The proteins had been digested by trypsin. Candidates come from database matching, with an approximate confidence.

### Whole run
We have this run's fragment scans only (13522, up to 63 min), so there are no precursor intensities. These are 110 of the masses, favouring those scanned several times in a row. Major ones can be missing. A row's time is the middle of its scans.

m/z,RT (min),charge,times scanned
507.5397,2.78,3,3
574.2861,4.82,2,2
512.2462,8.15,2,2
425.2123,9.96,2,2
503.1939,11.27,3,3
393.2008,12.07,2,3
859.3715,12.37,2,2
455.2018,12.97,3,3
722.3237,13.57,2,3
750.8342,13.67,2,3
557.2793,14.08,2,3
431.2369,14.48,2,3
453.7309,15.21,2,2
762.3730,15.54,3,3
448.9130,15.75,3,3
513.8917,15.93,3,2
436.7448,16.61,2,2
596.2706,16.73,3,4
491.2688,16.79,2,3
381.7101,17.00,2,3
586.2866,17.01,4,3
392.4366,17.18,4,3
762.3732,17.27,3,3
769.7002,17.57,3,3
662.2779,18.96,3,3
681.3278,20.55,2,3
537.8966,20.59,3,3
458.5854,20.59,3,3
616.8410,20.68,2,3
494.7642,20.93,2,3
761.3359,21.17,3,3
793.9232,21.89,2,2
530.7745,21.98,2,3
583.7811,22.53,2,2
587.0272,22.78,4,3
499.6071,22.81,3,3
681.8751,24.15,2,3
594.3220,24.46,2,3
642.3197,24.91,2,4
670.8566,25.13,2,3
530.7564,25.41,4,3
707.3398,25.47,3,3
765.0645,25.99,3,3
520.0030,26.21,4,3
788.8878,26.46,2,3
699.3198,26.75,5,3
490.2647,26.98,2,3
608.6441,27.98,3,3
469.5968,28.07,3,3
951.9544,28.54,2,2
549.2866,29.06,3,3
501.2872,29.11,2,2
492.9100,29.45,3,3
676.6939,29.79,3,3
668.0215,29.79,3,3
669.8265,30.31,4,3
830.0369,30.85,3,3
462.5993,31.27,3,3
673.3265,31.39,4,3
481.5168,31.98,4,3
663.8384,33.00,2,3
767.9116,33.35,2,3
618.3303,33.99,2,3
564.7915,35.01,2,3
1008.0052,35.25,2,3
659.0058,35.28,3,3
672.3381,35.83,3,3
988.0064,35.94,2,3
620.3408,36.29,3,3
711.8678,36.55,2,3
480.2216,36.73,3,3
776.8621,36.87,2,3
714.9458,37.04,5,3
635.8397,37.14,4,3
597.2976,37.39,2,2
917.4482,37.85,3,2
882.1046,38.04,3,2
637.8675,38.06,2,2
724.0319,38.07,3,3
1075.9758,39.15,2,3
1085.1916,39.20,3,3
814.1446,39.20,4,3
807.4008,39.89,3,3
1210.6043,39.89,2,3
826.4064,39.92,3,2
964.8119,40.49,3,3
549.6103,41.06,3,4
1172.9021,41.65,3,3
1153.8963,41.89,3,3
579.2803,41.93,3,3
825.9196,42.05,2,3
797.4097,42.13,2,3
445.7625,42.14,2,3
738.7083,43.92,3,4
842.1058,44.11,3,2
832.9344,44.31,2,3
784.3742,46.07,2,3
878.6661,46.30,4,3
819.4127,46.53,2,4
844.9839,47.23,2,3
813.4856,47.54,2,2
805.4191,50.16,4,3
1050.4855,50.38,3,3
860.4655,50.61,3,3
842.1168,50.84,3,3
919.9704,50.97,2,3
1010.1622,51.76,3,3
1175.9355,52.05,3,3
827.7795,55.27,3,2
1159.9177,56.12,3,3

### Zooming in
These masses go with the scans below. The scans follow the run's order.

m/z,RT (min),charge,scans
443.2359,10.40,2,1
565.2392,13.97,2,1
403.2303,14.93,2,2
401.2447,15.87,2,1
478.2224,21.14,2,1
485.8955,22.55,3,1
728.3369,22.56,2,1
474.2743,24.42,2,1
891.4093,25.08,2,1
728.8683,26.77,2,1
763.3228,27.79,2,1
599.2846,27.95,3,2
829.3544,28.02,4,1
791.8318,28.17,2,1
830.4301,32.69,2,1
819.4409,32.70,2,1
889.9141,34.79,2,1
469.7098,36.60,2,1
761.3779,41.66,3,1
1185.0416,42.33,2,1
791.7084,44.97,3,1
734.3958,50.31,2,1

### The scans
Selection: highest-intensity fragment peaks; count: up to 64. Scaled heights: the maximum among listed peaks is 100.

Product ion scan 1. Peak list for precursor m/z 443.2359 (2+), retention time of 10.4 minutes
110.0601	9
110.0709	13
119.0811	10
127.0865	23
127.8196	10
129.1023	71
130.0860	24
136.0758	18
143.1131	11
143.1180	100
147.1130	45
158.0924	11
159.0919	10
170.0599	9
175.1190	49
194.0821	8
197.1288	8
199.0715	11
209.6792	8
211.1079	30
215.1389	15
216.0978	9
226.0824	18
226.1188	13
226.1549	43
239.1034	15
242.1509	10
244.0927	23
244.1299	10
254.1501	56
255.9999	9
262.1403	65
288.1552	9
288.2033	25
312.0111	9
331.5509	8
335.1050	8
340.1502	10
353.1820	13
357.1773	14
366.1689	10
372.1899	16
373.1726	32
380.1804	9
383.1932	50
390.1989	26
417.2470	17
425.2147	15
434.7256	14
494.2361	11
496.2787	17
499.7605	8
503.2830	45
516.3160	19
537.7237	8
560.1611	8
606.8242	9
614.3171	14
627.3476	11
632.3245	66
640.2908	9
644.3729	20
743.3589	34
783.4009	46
What each peak is: 129.1023 = y1-H2O, 130.0860 = y1-NH3, 147.1130 = y1, 216.0978 = internal QD-CO, 226.1549 = a2, 242.1509 = internal LQ, 244.0927 = internal QD, 244.1299 = y2-H2O, 254.1501 = b2, 262.1403 = y2, 357.1773 = internal LQD, 366.1689 = b3-NH3, 372.1899 = y3-H2O, 373.1726 = y3-NH3, 383.1932 = b3, 390.1989 = y3, 434.7256 = precursor-NH3++, 496.2787 = b4, 503.2830 = y4, 614.3171 = y5-H2O, 632.3245 = y5, 743.3589 = y6-NH3
Putative IDs:
1) [+26.0157]-VQELQDK, strong, 90%

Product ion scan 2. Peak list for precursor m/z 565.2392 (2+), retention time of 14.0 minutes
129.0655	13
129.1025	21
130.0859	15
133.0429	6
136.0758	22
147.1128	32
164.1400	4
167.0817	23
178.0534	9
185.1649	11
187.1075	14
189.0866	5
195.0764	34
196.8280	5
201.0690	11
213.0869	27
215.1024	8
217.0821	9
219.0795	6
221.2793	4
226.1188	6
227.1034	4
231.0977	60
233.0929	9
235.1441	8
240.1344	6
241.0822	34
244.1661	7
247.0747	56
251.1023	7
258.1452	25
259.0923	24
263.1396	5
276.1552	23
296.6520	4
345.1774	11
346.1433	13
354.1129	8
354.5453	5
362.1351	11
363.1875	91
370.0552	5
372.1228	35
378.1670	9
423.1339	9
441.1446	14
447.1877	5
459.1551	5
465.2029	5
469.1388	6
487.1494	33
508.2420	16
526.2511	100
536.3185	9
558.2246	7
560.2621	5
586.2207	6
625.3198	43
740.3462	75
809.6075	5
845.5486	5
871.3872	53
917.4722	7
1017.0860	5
What each peak is: 129.1025 = y1-H2O, 130.0859 = y1-NH3, 136.0758 = immonium Y, 147.1128 = y1, 187.1075 = internal DV-CO, 189.0866 = internal SE-CO, 215.1024 = internal DV, 217.0821 = internal SE, 219.0795 = internal MD-CO, 231.0977 = a2, 233.0929 = internal YS-H2O, 235.1441 = internal VY-CO, 241.0822 = b2-H2O, 247.0747 = internal MD, 251.1023 = internal YS, 258.1452 = y2-H2O, 259.0923 = b2, 263.1396 = internal VY, 276.1552 = y2, 345.1774 = y3-H2O, 346.1433 = internal MDV, 362.1351 = a3, 363.1875 = y3, 372.1228 = b3-H2O, 378.1670 = internal DVY, 487.1494 = b4-H2O, 508.2420 = y4-H2O, 526.2511 = y4, 586.2207 = b5-H2O, 625.3198 = y5, 740.3462 = y6, 871.3872 = y7
Putative IDs:
1) EEMDVYSEK, very strong, 99%

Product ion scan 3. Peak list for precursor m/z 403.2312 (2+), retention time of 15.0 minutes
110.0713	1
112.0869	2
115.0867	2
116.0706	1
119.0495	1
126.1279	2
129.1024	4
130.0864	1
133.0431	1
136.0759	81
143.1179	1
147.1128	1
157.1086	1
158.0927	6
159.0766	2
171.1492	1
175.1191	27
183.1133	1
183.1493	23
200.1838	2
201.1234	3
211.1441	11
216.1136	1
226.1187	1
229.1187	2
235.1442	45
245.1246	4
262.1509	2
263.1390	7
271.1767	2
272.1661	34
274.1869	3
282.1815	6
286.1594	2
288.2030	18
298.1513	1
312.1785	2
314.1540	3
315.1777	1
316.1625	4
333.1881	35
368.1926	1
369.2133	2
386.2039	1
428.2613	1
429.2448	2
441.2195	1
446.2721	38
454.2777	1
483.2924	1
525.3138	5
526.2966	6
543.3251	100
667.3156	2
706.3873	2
What each peak is: 112.0869 = immonium R-NH3, 136.0759 = immonium Y, 157.1086 = y1-H2O, 158.0927 = y1-NH3, 159.0766 = internal AS, 175.1191 = y1, 183.1493 = internal PL-CO, 211.1441 = internal PL, 235.1442 = a2, 262.1509 = y2, 263.1390 = b2, 272.1661 = y5++, 282.1815 = internal PLA, 315.1777 = y3-H2O, 316.1625 = y3-NH3, 333.1881 = y3, 369.2133 = internal PLAS, 428.2613 = y4-H2O, 429.2448 = y4-NH3, 446.2721 = y4, 525.3138 = y5-H2O, 543.3251 = y5, 706.3873 = y6
Putative IDs:
1) VYPLASR, very strong, 99%

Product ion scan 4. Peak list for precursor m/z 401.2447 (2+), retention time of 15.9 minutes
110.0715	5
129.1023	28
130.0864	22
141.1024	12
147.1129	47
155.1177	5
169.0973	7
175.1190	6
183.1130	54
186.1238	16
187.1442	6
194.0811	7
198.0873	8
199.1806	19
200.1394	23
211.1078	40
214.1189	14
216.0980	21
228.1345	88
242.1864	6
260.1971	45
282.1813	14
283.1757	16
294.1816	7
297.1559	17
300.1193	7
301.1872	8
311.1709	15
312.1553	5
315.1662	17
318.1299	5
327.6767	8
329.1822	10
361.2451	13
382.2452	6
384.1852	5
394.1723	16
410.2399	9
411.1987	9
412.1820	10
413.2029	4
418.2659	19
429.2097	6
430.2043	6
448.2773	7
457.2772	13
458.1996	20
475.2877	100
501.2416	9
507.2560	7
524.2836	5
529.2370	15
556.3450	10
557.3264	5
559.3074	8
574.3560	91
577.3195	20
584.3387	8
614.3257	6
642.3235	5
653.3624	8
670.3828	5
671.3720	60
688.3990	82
What each peak is: 129.1023 = y1-H2O, 130.0864 = y1-NH3, 147.1129 = y1, 186.1238 = internal NV-CO, 198.0873 = internal GGT-H2O, 200.1394 = a2, 211.1078 = b2-NH3, 214.1189 = internal NV, 216.0980 = internal GGT, 228.1345 = b2, 242.1864 = y2-H2O, 260.1971 = y2, 315.1662 = internal VGGT, 329.1822 = internal GGTI, 361.2451 = y3, 418.2659 = y4, 457.2772 = y5-H2O, 475.2877 = y5, 524.2836 = b6-H2O, 556.3450 = y6-H2O, 557.3264 = y6-NH3, 574.3560 = y6, 670.3828 = y7-H2O, 671.3720 = y7-NH3, 688.3990 = y7
Putative IDs:
1) LNVGGTIK, very strong, 99%

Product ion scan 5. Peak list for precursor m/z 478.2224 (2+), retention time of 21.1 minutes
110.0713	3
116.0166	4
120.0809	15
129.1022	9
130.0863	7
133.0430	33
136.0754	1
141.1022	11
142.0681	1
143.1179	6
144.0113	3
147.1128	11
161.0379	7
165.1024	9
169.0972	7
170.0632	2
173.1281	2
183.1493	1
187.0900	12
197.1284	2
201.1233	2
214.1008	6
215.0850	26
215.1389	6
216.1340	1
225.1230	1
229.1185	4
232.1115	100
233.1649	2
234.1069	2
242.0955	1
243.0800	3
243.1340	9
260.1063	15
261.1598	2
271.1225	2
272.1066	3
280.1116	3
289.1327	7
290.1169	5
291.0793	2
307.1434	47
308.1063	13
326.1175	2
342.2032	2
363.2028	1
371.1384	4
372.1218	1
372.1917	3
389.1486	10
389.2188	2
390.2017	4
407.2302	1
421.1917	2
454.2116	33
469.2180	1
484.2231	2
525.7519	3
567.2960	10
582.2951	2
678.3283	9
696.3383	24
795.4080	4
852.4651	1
What each peak is: 120.0809 = immonium F, 129.1022 = y1-H2O, 130.0863 = y1-NH3, 133.0430 = a1, 147.1128 = y1, 201.1233 = internal VE-CO, 215.1389 = internal EI-CO, 225.1230 = internal EI-H2O, 229.1185 = internal VE, 232.1115 = a2, 233.1649 = internal IF-CO, 242.0955 = b2-H2O, 243.1340 = internal EI, 260.1063 = b2, 261.1598 = internal IF, 280.1116 = internal FC[+57.0215]-CO, 289.1327 = y2-H2O, 290.1169 = y2-NH3, 307.1434 = y2, 308.1063 = internal FC[+57.0215], 342.2032 = internal VEI, 371.1384 = b3-H2O, 372.1917 = internal EIF-H2O, 389.1486 = b3, 390.2017 = internal EIF, 421.1917 = internal IFC[+57.0215], 454.2116 = y3, 469.2180 = precursor-H2O++, 484.2231 = b4-H2O, 567.2960 = y4, 678.3283 = y5-H2O, 696.3383 = y5, 795.4080 = y6
Putative IDs:
1) C[+57.0215]VEIFC[+57.0215]K, very strong, 99%

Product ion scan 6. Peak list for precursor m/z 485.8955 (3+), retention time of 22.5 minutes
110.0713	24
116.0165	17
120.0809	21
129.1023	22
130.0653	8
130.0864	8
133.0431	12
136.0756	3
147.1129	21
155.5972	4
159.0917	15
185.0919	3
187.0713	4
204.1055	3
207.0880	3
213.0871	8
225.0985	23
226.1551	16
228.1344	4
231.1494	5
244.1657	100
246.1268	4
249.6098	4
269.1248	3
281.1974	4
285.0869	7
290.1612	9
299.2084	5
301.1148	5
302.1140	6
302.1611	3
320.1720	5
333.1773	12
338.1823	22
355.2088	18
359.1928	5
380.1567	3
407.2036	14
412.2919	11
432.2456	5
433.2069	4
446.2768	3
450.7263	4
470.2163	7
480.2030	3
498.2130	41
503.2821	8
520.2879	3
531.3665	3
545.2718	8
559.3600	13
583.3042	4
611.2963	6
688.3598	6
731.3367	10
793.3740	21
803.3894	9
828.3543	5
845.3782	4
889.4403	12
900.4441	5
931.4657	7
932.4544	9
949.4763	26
What each peak is: 110.0713 = immonium H, 129.1023 = y1-H2O, 130.0864 = y1-NH3, 133.0431 = immonium C(cam), 147.1129 = y1, 159.0917 = immonium W, 185.0919 = internal DP-CO, 187.0713 = internal GE, 207.0880 = b2-H2O, 213.0871 = internal DP, 225.0985 = b2, 226.1551 = y2-H2O, 228.1344 = internal IN, 244.1657 = y2, 249.6098 = b4++, 301.1148 = internal NGE, 302.1140 = internal WD, 320.1720 = b3-H2O, 338.1823 = b3, 359.1928 = y3, 470.2163 = a4, 480.2030 = b4-H2O, 498.2130 = b4, 545.2718 = y4, 583.3042 = a5, 611.2963 = b5, 731.3367 = y6, 828.3543 = y7-NH3, 845.3782 = y7
Putative IDs:
1) HSIC[+57.0215]INGEWDPK, very strong, 99%

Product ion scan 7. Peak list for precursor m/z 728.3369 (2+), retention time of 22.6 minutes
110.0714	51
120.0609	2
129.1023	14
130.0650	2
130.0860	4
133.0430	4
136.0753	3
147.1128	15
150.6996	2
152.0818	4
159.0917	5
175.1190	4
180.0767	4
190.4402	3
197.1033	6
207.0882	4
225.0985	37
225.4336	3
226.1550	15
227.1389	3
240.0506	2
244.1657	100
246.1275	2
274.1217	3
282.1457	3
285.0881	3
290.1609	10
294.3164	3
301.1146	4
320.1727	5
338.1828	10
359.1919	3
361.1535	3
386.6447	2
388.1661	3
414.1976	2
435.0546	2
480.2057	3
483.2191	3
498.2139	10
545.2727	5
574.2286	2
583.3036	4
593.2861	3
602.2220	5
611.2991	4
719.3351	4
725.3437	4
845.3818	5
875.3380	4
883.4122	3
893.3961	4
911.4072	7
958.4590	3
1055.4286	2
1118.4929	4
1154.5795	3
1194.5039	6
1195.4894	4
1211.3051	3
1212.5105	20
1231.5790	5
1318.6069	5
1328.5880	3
Same neutral mass as scan 6, at another charge and at about the same time. Recurring here: that scan's b3, b4, b5, y1, y2, y3, y4 and y7.
What each peak is: 110.0714 = immonium H, 129.1023 = y1-H2O, 130.0860 = y1-NH3, 133.0430 = immonium C(cam), 147.1128 = y1, 159.0917 = immonium W, 197.1033 = a2, 207.0882 = b2-H2O, 225.0985 = b2, 226.1550 = y2-H2O, 227.1389 = y2-NH3, 244.1657 = y2, 246.1275 = internal IC[+57.0215]-CO, 274.1217 = internal IC[+57.0215], 301.1146 = internal NGE, 320.1727 = b3-H2O, 338.1828 = b3, 359.1919 = y3, 361.1535 = internal SIC[+57.0215], 388.1661 = internal C[+57.0215]IN, 414.1976 = internal INGE, 480.2057 = b4-H2O, 498.2139 = b4, 545.2727 = y4, 583.3036 = a5, 593.2861 = b5-H2O, 611.2991 = b5, 719.3351 = precursor-H2O++, 725.3437 = b6, 845.3818 = y7, 883.4122 = a8, 893.3961 = b8-H2O, 911.4072 = b8, 958.4590 = y8, 1118.4929 = y9, 1194.5039 = b10-H2O, 1195.4894 = b10-NH3, 1212.5105 = b10, 1231.5790 = y10, 1318.6069 = y11
Putative IDs:
1) HSIC[+57.0215]INGEWDPK, very strong, 99%

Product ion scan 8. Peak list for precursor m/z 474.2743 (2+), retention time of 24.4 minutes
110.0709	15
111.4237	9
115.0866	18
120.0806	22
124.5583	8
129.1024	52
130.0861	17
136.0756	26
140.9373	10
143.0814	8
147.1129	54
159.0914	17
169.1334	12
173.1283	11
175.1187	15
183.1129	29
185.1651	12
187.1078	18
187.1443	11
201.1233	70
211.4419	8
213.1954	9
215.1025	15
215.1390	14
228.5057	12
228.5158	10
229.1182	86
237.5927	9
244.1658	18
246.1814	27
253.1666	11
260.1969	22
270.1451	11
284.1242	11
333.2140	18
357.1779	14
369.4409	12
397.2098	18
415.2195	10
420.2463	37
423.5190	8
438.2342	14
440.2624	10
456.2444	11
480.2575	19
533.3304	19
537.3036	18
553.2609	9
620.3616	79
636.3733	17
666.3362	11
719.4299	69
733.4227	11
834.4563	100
What each peak is: 129.1024 = y1-H2O, 130.0861 = y1-NH3, 147.1129 = y1, 187.1078 = internal VS, 201.1233 = a2, 215.1025 = internal DV, 229.1182 = b2, 246.1814 = y2, 333.2140 = y3, 397.2098 = b4-H2O, 415.2195 = b4, 420.2463 = y4, 533.3304 = y5, 620.3616 = y6, 719.4299 = y7, 834.4563 = y8
Putative IDs:
1) IDVSLSSVK, very strong, 99%

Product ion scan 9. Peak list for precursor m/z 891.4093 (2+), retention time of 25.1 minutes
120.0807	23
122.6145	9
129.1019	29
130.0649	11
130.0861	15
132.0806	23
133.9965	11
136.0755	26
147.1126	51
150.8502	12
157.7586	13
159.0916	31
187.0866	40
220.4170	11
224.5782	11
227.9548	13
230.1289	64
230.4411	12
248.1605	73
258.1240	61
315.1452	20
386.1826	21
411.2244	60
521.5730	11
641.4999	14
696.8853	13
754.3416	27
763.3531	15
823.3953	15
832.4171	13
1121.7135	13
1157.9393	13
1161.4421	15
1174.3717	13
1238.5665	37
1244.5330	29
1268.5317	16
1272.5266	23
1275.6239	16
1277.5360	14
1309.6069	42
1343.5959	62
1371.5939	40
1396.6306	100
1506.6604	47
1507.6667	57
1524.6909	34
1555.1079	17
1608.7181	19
What each peak is: 120.0807 = immonium F, 129.1019 = y1-H2O, 130.0861 = y1-NH3, 136.0755 = immonium Y, 147.1126 = y1, 159.0916 = immonium W, 230.1289 = a2, 248.1605 = y2, 258.1240 = b2, 315.1452 = internal WQ, 386.1826 = b3, 411.2244 = y3, 754.3416 = y14-NH3++, 1238.5665 = y11, 1244.5330 = a12, 1272.5266 = b12, 1309.6069 = y12, 1343.5959 = a13, 1371.5939 = b13, 1396.6306 = y13, 1507.6667 = y14-NH3, 1524.6909 = y14
Putative IDs:
1) AWQSASEAQGSFVYTK + a sodium ion in place of a proton (+21.982 Da) (site open), strong, 90%

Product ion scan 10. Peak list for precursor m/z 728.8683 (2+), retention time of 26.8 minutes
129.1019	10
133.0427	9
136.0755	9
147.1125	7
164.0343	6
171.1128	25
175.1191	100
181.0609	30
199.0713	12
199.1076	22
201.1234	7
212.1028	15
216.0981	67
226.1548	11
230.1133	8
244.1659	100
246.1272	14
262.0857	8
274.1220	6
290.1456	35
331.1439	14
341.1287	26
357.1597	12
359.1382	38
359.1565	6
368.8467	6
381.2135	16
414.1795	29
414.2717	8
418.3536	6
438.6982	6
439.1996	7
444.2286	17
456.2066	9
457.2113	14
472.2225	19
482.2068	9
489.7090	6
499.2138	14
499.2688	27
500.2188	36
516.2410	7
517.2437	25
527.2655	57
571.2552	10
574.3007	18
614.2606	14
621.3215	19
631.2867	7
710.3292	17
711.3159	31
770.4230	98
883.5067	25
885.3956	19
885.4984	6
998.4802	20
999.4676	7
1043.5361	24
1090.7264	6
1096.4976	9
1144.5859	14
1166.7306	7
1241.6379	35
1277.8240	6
What each peak is: 129.1019 = y1-H2O, 133.0427 = immonium C(cam), 147.1125 = y1, 199.0713 = b2-NH3, 216.0981 = b2, 226.1548 = y2-H2O, 244.1659 = y2, 331.1439 = internal C[+57.0215]GI, 341.1287 = internal PTC[+57.0215]-H2O, 357.1597 = internal PVC[+57.0215], 359.1382 = internal PTC[+57.0215], 414.1795 = internal PVC[+57.0215]G, 414.2717 = y4, 472.2225 = internal PTC[+57.0215]L, 527.2655 = internal PVC[+57.0215]GI, 574.3007 = y5, 621.3215 = y11++, 770.4230 = y7, 883.5067 = y8, 1043.5361 = y9, 1144.5859 = y10, 1241.6379 = y11
Putative IDs:
1) SQPTC[+57.0215]LPVC[+57.0215]GIPK, very strong, 99%

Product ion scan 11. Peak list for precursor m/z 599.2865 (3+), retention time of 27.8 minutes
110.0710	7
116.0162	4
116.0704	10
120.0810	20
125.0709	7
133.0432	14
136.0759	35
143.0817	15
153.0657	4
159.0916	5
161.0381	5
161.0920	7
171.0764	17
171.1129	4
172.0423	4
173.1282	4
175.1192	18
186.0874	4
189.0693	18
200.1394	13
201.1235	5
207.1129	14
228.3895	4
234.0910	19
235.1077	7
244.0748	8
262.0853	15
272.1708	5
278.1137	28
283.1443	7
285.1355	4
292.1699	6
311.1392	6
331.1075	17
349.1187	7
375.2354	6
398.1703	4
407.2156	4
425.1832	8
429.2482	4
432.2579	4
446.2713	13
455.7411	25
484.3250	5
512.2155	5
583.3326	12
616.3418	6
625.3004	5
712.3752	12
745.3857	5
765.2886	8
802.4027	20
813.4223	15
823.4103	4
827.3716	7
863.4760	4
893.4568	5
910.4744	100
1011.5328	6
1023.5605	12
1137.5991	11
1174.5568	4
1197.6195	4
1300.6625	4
What each peak is: 110.0710 = immonium H, 120.0810 = immonium F, 133.0432 = a1, 136.0759 = immonium Y, 173.1282 = internal SL-CO, 175.1192 = y1, 201.1235 = internal SL, 207.1129 = internal SF-CO, 234.0910 = a2, 235.1077 = internal SF, 244.0748 = b2-H2O, 262.0853 = b2, 278.1137 = internal YN, 283.1443 = internal FY-CO, 292.1699 = y5++, 311.1392 = internal FY, 331.1075 = b3-H2O, 349.1187 = b3, 375.2354 = y3, 398.1703 = internal SFY, 407.2156 = y7++, 425.1832 = internal FYN, 429.2482 = y4-NH3, 446.2713 = y4, 455.7411 = y8++, 512.2155 = internal SFYN, 583.3326 = y5, 712.3752 = y6, 813.4223 = y7, 893.4568 = y8-NH3, 910.4744 = y8, 1023.5605 = y9, 1137.5991 = y10, 1300.6625 = y11
Putative IDs:
1) C[+57.0215]TSFYNLPTEHASLR, very strong, 99%

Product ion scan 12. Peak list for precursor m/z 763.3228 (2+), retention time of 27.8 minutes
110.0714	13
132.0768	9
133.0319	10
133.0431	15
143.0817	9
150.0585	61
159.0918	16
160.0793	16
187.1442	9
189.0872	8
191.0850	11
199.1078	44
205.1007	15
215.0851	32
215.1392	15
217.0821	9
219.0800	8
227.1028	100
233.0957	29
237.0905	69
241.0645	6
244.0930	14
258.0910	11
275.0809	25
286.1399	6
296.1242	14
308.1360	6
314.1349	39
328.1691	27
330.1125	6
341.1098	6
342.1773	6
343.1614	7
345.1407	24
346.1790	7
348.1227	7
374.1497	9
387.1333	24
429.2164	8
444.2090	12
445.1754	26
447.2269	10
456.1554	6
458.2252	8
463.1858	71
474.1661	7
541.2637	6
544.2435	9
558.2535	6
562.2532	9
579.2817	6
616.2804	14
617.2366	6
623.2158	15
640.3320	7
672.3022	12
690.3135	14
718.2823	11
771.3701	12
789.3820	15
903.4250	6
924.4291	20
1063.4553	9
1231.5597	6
What each peak is: 133.0431 = immonium C(cam), 150.0585 = y1, 187.1442 = internal TI-CO, 189.0872 = internal TD-CO, 199.1078 = internal PE-CO, 205.1007 = a2, 215.0851 = b2-H2O, 215.1392 = internal TI, 217.0821 = internal TD, 219.0800 = y2-H2O, 227.1028 = internal PE, 233.0957 = b2, 237.0905 = y2, 244.0930 = internal DQ, 258.0910 = internal C[+57.0215]P, 275.0809 = internal NC[+57.0215], 296.1242 = internal PES-H2O, 314.1349 = internal PES, 328.1691 = b3-H2O, 342.1773 = internal QVN, 343.1614 = internal DQV, 345.1407 = internal TDQ, 346.1790 = b3, 348.1227 = y3-H2O, 374.1497 = internal VNC[+57.0215], 387.1333 = internal C[+57.0215]PE, 429.2164 = b4-H2O, 444.2090 = internal TDQV, 445.1754 = y4-H2O, 447.2269 = b4, 458.2252 = internal ITDQ, 463.1858 = y4, 474.1661 = internal C[+57.0215]PES, 544.2435 = b5-H2O, 562.2532 = b5, 623.2158 = y5, 672.3022 = b6-H2O, 690.3135 = b6, 771.3701 = b7-H2O, 789.3820 = b7, 903.4250 = b8, 1063.4553 = b9
Putative IDs:
1) MTITDQVNC[+57.0215]PESM, very strong, 99%

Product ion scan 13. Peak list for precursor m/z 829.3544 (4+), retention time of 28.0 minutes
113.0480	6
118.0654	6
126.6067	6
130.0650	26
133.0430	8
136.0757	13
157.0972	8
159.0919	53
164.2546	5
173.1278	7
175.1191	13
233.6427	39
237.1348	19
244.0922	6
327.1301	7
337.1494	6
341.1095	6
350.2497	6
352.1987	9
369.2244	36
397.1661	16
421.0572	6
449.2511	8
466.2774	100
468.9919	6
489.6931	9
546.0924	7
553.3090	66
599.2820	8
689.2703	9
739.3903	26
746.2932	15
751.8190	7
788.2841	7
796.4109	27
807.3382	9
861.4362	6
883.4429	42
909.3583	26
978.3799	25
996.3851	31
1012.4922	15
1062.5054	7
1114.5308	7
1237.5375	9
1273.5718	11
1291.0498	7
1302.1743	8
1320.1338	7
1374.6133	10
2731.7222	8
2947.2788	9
What each peak is: 133.0430 = immonium C(cam), 136.0757 = immonium Y, 159.0919 = immonium W, 175.1191 = y1, 233.6427 = y4++, 237.1348 = b2, 244.0922 = internal DQ, 352.1987 = y3-NH3, 369.2244 = y3, 397.1661 = b3, 449.2511 = y4-NH3, 466.2774 = y4, 489.6931 = b8-H2O++, 553.3090 = y5, 689.2703 = b5, 739.3903 = y6, 746.2932 = b6, 796.4109 = y7, 883.4429 = y8, 909.3583 = b7, 978.3799 = b8-H2O, 996.3851 = b8, 1012.4922 = y9, 1237.5375 = b10, 1273.5718 = y11, 1374.6133 = y12
Putative IDs:
1) VHC[+57.0215]YEGYSLQNDQNTMTC[+57.0215]TESGWSPPPR, very strong, 99%

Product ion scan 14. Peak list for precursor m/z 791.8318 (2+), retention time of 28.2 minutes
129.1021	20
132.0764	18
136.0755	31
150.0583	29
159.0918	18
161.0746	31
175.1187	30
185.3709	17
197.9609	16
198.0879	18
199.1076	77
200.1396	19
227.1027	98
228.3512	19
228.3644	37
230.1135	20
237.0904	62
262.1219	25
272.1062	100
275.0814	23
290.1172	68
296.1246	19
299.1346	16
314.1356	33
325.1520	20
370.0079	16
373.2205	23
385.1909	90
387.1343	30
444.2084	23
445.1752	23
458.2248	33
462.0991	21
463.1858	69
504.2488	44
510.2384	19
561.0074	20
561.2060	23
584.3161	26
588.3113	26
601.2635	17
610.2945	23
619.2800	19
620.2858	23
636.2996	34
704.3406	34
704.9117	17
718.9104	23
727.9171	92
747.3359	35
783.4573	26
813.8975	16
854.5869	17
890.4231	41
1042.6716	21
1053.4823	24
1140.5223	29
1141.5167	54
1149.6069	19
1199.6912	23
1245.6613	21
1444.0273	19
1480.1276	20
Against scan 12, the neutral mass is about 57.02 Da heavier. The peaks in common include that scan's y1, y2 and y4. Moved by the same mass: that scan's b2 to 290.1172, b4 to 504.2488, b5 to 619.2800, b6 to 747.3359.
What each peak is: 150.0583 = y1, 161.0746 = a1, 237.0904 = y2, 262.1219 = a2, 272.1062 = b2-H2O, 290.1172 = b2, 296.1246 = internal PES-H2O, 314.1356 = internal PES, 385.1909 = b3-H2O, 387.1343 = internal C[+57.0215]PE, 444.2084 = internal TDQV, 445.1752 = y4-H2O, 458.2248 = internal ITDQ, 463.1858 = y4, 504.2488 = b4, 601.2635 = b5-H2O, 619.2800 = b5, 747.3359 = b6
Putative IDs:
1) [+57.0215]-MTITDQVNC[+57.0215]PESM, moderate, 75%

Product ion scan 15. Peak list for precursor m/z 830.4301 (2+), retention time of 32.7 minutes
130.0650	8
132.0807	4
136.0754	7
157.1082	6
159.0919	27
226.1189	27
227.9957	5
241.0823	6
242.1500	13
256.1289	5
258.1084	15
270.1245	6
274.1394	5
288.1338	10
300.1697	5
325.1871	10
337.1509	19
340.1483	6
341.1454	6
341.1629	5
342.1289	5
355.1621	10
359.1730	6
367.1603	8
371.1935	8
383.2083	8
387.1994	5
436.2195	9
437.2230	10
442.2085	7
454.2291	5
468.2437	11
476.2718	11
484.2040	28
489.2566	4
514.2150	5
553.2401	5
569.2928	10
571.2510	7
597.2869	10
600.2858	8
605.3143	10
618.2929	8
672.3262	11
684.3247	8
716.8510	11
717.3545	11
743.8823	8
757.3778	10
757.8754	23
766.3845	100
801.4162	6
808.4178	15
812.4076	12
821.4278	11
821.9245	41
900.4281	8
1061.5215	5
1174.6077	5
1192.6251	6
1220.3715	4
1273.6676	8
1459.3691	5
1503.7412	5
What each peak is: 136.0754 = immonium Y, 387.1994 = b3, 437.2230 = y7++, 468.2437 = y4, 597.2869 = y5, 672.3262 = b11++, 757.3778 = b13++, 821.4278 = precursor-H2O++, 821.9245 = precursor-NH3++, 1061.5215 = y9, 1174.6077 = y10, 1192.6251 = b10, 1273.6676 = y11, 1503.7412 = y13
Putative IDs:
1) RTEVLTSLYEEAVK with a sodium ion in place of a proton (+21.982 Da); the site is not settled, strong, 90%

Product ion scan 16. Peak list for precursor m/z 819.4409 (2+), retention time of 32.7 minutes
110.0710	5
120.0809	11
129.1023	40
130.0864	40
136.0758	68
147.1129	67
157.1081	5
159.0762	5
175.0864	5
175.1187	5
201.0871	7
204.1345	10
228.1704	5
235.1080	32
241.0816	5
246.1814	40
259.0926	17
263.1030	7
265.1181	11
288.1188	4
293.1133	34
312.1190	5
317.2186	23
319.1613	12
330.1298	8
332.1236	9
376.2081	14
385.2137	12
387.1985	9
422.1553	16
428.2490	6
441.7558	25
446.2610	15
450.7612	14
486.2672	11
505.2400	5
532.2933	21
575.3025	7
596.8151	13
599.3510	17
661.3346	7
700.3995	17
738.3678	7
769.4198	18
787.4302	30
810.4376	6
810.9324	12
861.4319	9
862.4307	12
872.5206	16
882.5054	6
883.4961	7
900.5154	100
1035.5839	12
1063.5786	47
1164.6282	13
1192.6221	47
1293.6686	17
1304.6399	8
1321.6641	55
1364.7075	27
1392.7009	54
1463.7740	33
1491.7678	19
Against scan 15, this peptide measures about 21.98 Da lighter. Recurring here: that scan's b3 and b10. Shifted by that mass, divided by the ion's charge: that scan's b11++ to 661.3346, y4 to 446.2610, y5 to 575.3025.
What each peak is: 129.1023 = y1-H2O, 130.0864 = y1-NH3, 136.0758 = immonium Y, 147.1129 = y1, 201.0871 = internal EA, 228.1704 = y2-H2O, 241.0816 = internal EE-H2O, 246.1814 = y2, 259.0926 = internal EE, 265.1181 = internal YE-CO, 293.1133 = internal YE, 312.1190 = internal EEA-H2O, 317.2186 = y3, 330.1298 = internal EEA, 385.2137 = b7-H2O++, 387.1985 = b3, 422.1553 = internal YEE, 428.2490 = y4-H2O, 441.7558 = b8-H2O++, 446.2610 = y4, 450.7612 = b8++, 486.2672 = b4, 532.2933 = b9++, 575.3025 = y5, 596.8151 = b10++, 599.3510 = b5, 661.3346 = b11++, 700.3995 = b6, 738.3678 = y6, 769.4198 = b7-H2O, 787.4302 = b7, 810.4376 = precursor-H2O++, 810.9324 = precursor-NH3++, 872.5206 = a8, 882.5054 = b8-H2O, 883.4961 = b8-NH3, 900.5154 = b8, 1035.5839 = a9, 1063.5786 = b9, 1164.6282 = a10, 1192.6221 = b10, 1293.6686 = a11, 1304.6399 = b11-NH3, 1321.6641 = b11, 1364.7075 = a12, 1392.7009 = b12, 1463.7740 = y13-H2O, 1491.7678 = b13
Putative IDs:
1) RTEVLTSLYEEAVK, very strong, 99%

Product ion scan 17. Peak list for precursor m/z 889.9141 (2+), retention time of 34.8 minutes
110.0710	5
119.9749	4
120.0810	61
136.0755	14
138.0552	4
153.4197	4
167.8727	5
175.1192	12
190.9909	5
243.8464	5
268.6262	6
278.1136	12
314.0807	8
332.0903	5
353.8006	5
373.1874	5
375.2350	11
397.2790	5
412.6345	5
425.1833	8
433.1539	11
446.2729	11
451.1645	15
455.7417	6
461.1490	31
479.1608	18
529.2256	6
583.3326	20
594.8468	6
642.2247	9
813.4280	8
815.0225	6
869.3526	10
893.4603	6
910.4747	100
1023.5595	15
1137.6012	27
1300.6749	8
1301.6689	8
Compared with scan 11, this peptide measures about 17.02 Da lighter. Recurring here: that scan's y4, y5, y7, y8, y8++, y9, y10 and y11. Moved by the same mass: scan 11's b3 to 332.0903.
What each peak is: 110.0710 = immonium H, 120.0810 = immonium F, 136.0755 = immonium Y, 175.1192 = y1, 278.1136 = internal YN, 314.0807 = b3-H2O, 332.0903 = b3, 375.2350 = y3, 425.1833 = internal FYN, 446.2729 = y4, 451.1645 = a4, 455.7417 = y8++, 461.1490 = b4-H2O, 479.1608 = b4, 583.3326 = y5, 642.2247 = b5, 813.4280 = y7, 869.3526 = b7, 910.4747 = y8, 1023.5595 = y9, 1137.6012 = y10, 1300.6749 = y11, 1301.6689 = y11 iso1
Putative IDs:
1) C[+39.9949]TSFYNLPTEHASLR, moderate, 70%

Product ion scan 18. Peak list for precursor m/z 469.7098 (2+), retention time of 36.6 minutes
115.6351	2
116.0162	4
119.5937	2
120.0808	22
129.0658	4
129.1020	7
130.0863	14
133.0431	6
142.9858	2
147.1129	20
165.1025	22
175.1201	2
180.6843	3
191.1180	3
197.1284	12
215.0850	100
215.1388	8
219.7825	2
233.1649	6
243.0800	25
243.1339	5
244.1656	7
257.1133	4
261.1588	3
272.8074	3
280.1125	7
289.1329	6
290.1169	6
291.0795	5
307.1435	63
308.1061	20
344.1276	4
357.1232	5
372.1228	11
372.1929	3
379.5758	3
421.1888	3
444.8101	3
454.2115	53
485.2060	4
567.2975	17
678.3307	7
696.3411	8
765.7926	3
Against scan 5, the neutral mass is about 17.03 Da lighter. Recurring here: scan 5's y1, y2, y3, y4 and y5. Shifted by that mass: that scan's b2 to 243.0800, b3 to 372.1228.
What each peak is: 116.0162 = a1, 120.0808 = immonium F, 129.1020 = y1-H2O, 130.0863 = y1-NH3, 133.0431 = immonium C(cam), 147.1129 = y1, 215.0850 = a2, 215.1388 = internal EI-CO, 233.1649 = internal IF-CO, 243.0800 = b2, 243.1339 = internal EI, 261.1588 = internal IF, 280.1125 = internal FC[+57.0215]-CO, 289.1329 = y2-H2O, 290.1169 = y2-NH3, 307.1435 = y2, 308.1061 = internal FC[+57.0215], 344.1276 = a3, 372.1228 = b3, 421.1888 = internal IFC[+57.0215], 454.2115 = y3, 485.2060 = b4, 567.2975 = y4, 678.3307 = y5-H2O, 696.3411 = y5
Putative IDs:
1) C[+39.9949]VEIFC[+57.0215]K, moderate, 75%

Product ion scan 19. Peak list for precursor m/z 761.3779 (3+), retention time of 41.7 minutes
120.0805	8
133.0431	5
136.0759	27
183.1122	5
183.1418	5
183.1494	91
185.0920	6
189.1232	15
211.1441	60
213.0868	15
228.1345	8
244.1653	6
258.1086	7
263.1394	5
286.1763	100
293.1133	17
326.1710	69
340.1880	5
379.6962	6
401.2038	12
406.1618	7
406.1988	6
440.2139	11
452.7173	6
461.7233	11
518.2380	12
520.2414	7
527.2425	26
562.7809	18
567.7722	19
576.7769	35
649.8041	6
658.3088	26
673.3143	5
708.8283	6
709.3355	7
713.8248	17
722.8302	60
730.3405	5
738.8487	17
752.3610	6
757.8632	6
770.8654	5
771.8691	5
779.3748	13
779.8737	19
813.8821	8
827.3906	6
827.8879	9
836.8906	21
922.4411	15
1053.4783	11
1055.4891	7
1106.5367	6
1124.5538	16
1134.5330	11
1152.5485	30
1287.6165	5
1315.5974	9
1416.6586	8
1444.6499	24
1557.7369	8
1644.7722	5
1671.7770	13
What each peak is: 136.0759 = immonium Y, 183.1494 = internal PL-CO, 185.0920 = internal DP-CO, 189.1232 = y2, 211.1441 = internal PL, 213.0868 = internal DP, 228.1345 = internal LN, 258.1086 = b3, 263.1394 = internal VY, 286.1763 = y3, 293.1133 = internal YE, 326.1710 = internal PLD, 401.2038 = y4, 406.1988 = internal YEL, 440.2139 = internal NPLD, 452.7173 = b8-H2O++, 461.7233 = b8++, 518.2380 = b9-H2O++, 520.2414 = internal YELN, 527.2425 = b9++, 567.7722 = b10-H2O++, 576.7769 = b10++, 658.3088 = b11++, 713.8248 = b12-H2O++, 722.8302 = b12++, 770.8654 = b13-NH3++, 779.3748 = b13++, 779.8737 = b13++ iso1, 827.3906 = b14-H2O++, 827.8879 = b14-NH3++, 922.4411 = b8, 1053.4783 = b9, 1124.5538 = a10, 1134.5330 = b10-H2O, 1152.5485 = b10, 1416.6586 = a12, 1444.6499 = b12, 1557.7369 = b13, 1671.7770 = b14
Putative IDs:
1) EGALHREEMVYELNPLDPLG, very strong, 99%

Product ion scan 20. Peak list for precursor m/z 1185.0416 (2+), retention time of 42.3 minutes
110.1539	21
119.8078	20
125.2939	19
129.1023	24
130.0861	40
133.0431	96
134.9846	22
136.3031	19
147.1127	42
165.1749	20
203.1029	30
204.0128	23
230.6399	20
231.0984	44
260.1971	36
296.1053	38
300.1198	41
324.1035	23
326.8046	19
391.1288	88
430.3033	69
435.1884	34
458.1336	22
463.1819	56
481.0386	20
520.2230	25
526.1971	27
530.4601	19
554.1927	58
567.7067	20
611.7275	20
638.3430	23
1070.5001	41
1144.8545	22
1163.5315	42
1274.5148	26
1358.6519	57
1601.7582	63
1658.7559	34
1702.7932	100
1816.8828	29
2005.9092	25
What each peak is: 129.1023 = y1-H2O, 130.0861 = y1-NH3, 133.0431 = immonium C(cam), 147.1127 = y1, 203.1029 = a2, 231.0984 = b2, 260.1971 = y2, 296.1053 = internal C[+57.0215]Y-CO, 324.1035 = internal C[+57.0215]Y, 391.1288 = b3, 430.3033 = y4, 526.1971 = a4, 554.1927 = b4, 638.3430 = y6, 1358.6519 = y13, 1601.7582 = y15, 1702.7932 = y16
Putative IDs:
1) TEC[+57.0215]YITGWGETQGTFGEGLLK, carrying a sodium ion in place of a proton (+21.982 Da) at an undetermined site, strong, 90%

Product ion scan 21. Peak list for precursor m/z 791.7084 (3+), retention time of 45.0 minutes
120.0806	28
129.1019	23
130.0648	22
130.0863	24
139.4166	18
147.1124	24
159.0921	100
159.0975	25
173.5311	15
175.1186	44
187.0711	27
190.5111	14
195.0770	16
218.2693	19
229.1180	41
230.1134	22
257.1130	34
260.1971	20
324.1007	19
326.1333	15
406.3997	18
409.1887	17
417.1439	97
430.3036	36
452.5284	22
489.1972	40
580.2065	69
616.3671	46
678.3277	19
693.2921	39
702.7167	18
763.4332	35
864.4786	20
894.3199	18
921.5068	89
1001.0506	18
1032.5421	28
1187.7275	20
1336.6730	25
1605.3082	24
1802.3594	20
Against scan 20, the neutral mass is about 4.03 Da heavier. Shared peaks include that scan's y1, y2 and y4.
What each peak is: 120.0806 = immonium F, 129.1019 = y1-H2O, 130.0863 = y1-NH3, 147.1124 = y1, 159.0921 = immonium W, 187.0711 = internal GE, 229.1180 = a2, 230.1134 = internal TQ, 257.1130 = b2, 260.1971 = y2, 324.1007 = internal C[+57.0215]Y, 417.1439 = b3, 430.3036 = y4, 580.2065 = b4, 616.3671 = y6, 693.2921 = b5, 763.4332 = y7, 864.4786 = y8, 921.5068 = y9, 1032.5421 = y10-NH3, 1336.6730 = y13
Putative IDs:
1) [+26.0157]-TEC[+57.0215]YITGWGETQGTFGEGLLK, strong, 90%

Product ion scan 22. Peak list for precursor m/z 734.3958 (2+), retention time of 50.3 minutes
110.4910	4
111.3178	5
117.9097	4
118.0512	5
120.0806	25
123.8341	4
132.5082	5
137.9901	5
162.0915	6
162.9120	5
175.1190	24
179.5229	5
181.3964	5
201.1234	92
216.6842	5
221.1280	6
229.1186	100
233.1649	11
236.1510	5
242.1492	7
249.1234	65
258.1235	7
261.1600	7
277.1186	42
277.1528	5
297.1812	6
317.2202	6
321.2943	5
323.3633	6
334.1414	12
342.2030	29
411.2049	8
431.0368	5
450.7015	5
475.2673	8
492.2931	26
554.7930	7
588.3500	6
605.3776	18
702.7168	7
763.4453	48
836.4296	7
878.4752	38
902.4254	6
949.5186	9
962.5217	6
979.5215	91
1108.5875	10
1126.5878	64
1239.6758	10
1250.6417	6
What each peak is: 120.0806 = immonium F, 175.1190 = y1, 201.1234 = a2, 221.1280 = internal FT-CO, 229.1186 = b2, 233.1649 = internal LF-CO, 242.1492 = internal AIG, 249.1234 = internal FT, 261.1600 = internal LF, 342.2030 = b3, 475.2673 = y4-NH3, 492.2931 = y4, 554.7930 = y10-H2O++, 588.3500 = y5-NH3, 605.3776 = y5, 763.4453 = y7, 878.4752 = y8, 979.5215 = y9, 1108.5875 = y10-H2O, 1126.5878 = y10, 1239.6758 = y11
Putative IDs:
1) DLLFTDSAIGFLR, very strong, 99%

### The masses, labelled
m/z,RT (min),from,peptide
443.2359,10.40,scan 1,[+26.0157]-VQELQDK
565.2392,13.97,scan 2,EEMDVYSEK
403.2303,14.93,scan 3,VYPLASR
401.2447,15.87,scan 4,LNVGGTIK
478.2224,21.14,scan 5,C[+57.0215]VEIFC[+57.0215]K
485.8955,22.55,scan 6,HSIC[+57.0215]INGEWDPK
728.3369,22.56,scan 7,HSIC[+57.0215]INGEWDPK
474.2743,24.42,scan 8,IDVSLSSVK
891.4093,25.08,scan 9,"AWQSASEAQGSFVYTK, carrying a sodium ion in place of a proton (+21.982 Da) at an undetermined site"
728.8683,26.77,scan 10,SQPTC[+57.0215]LPVC[+57.0215]GIPK
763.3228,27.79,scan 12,MTITDQVNC[+57.0215]PESM
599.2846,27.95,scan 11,C[+57.0215]TSFYNLPTEHASLR
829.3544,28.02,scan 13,VHC[+57.0215]YEGYSLQNDQNTMTC[+57.0215]TESGWSPPPR
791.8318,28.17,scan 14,[+57.0215]-MTITDQVNC[+57.0215]PESM (uncertain)
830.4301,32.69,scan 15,"RTEVLTSLYEEAVK, carrying a sodium ion in place of a proton (+21.982 Da) at an undetermined site"
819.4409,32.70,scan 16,RTEVLTSLYEEAVK
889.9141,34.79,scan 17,C[+39.9949]TSFYNLPTEHASLR (uncertain)
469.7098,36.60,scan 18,C[+39.9949]VEIFC[+57.0215]K (uncertain)
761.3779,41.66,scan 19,EGALHREEMVYELNPLDPLG
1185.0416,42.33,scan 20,"TEC[+57.0215]YITGWGETQGTFGEGLLK and a sodium ion in place of a proton (+21.982 Da), position not fixed by the fragments"
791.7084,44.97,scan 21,[+26.0157]-TEC[+57.0215]YITGWGETQGTFGEGLLK
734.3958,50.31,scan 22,DLLFTDSAIGFLR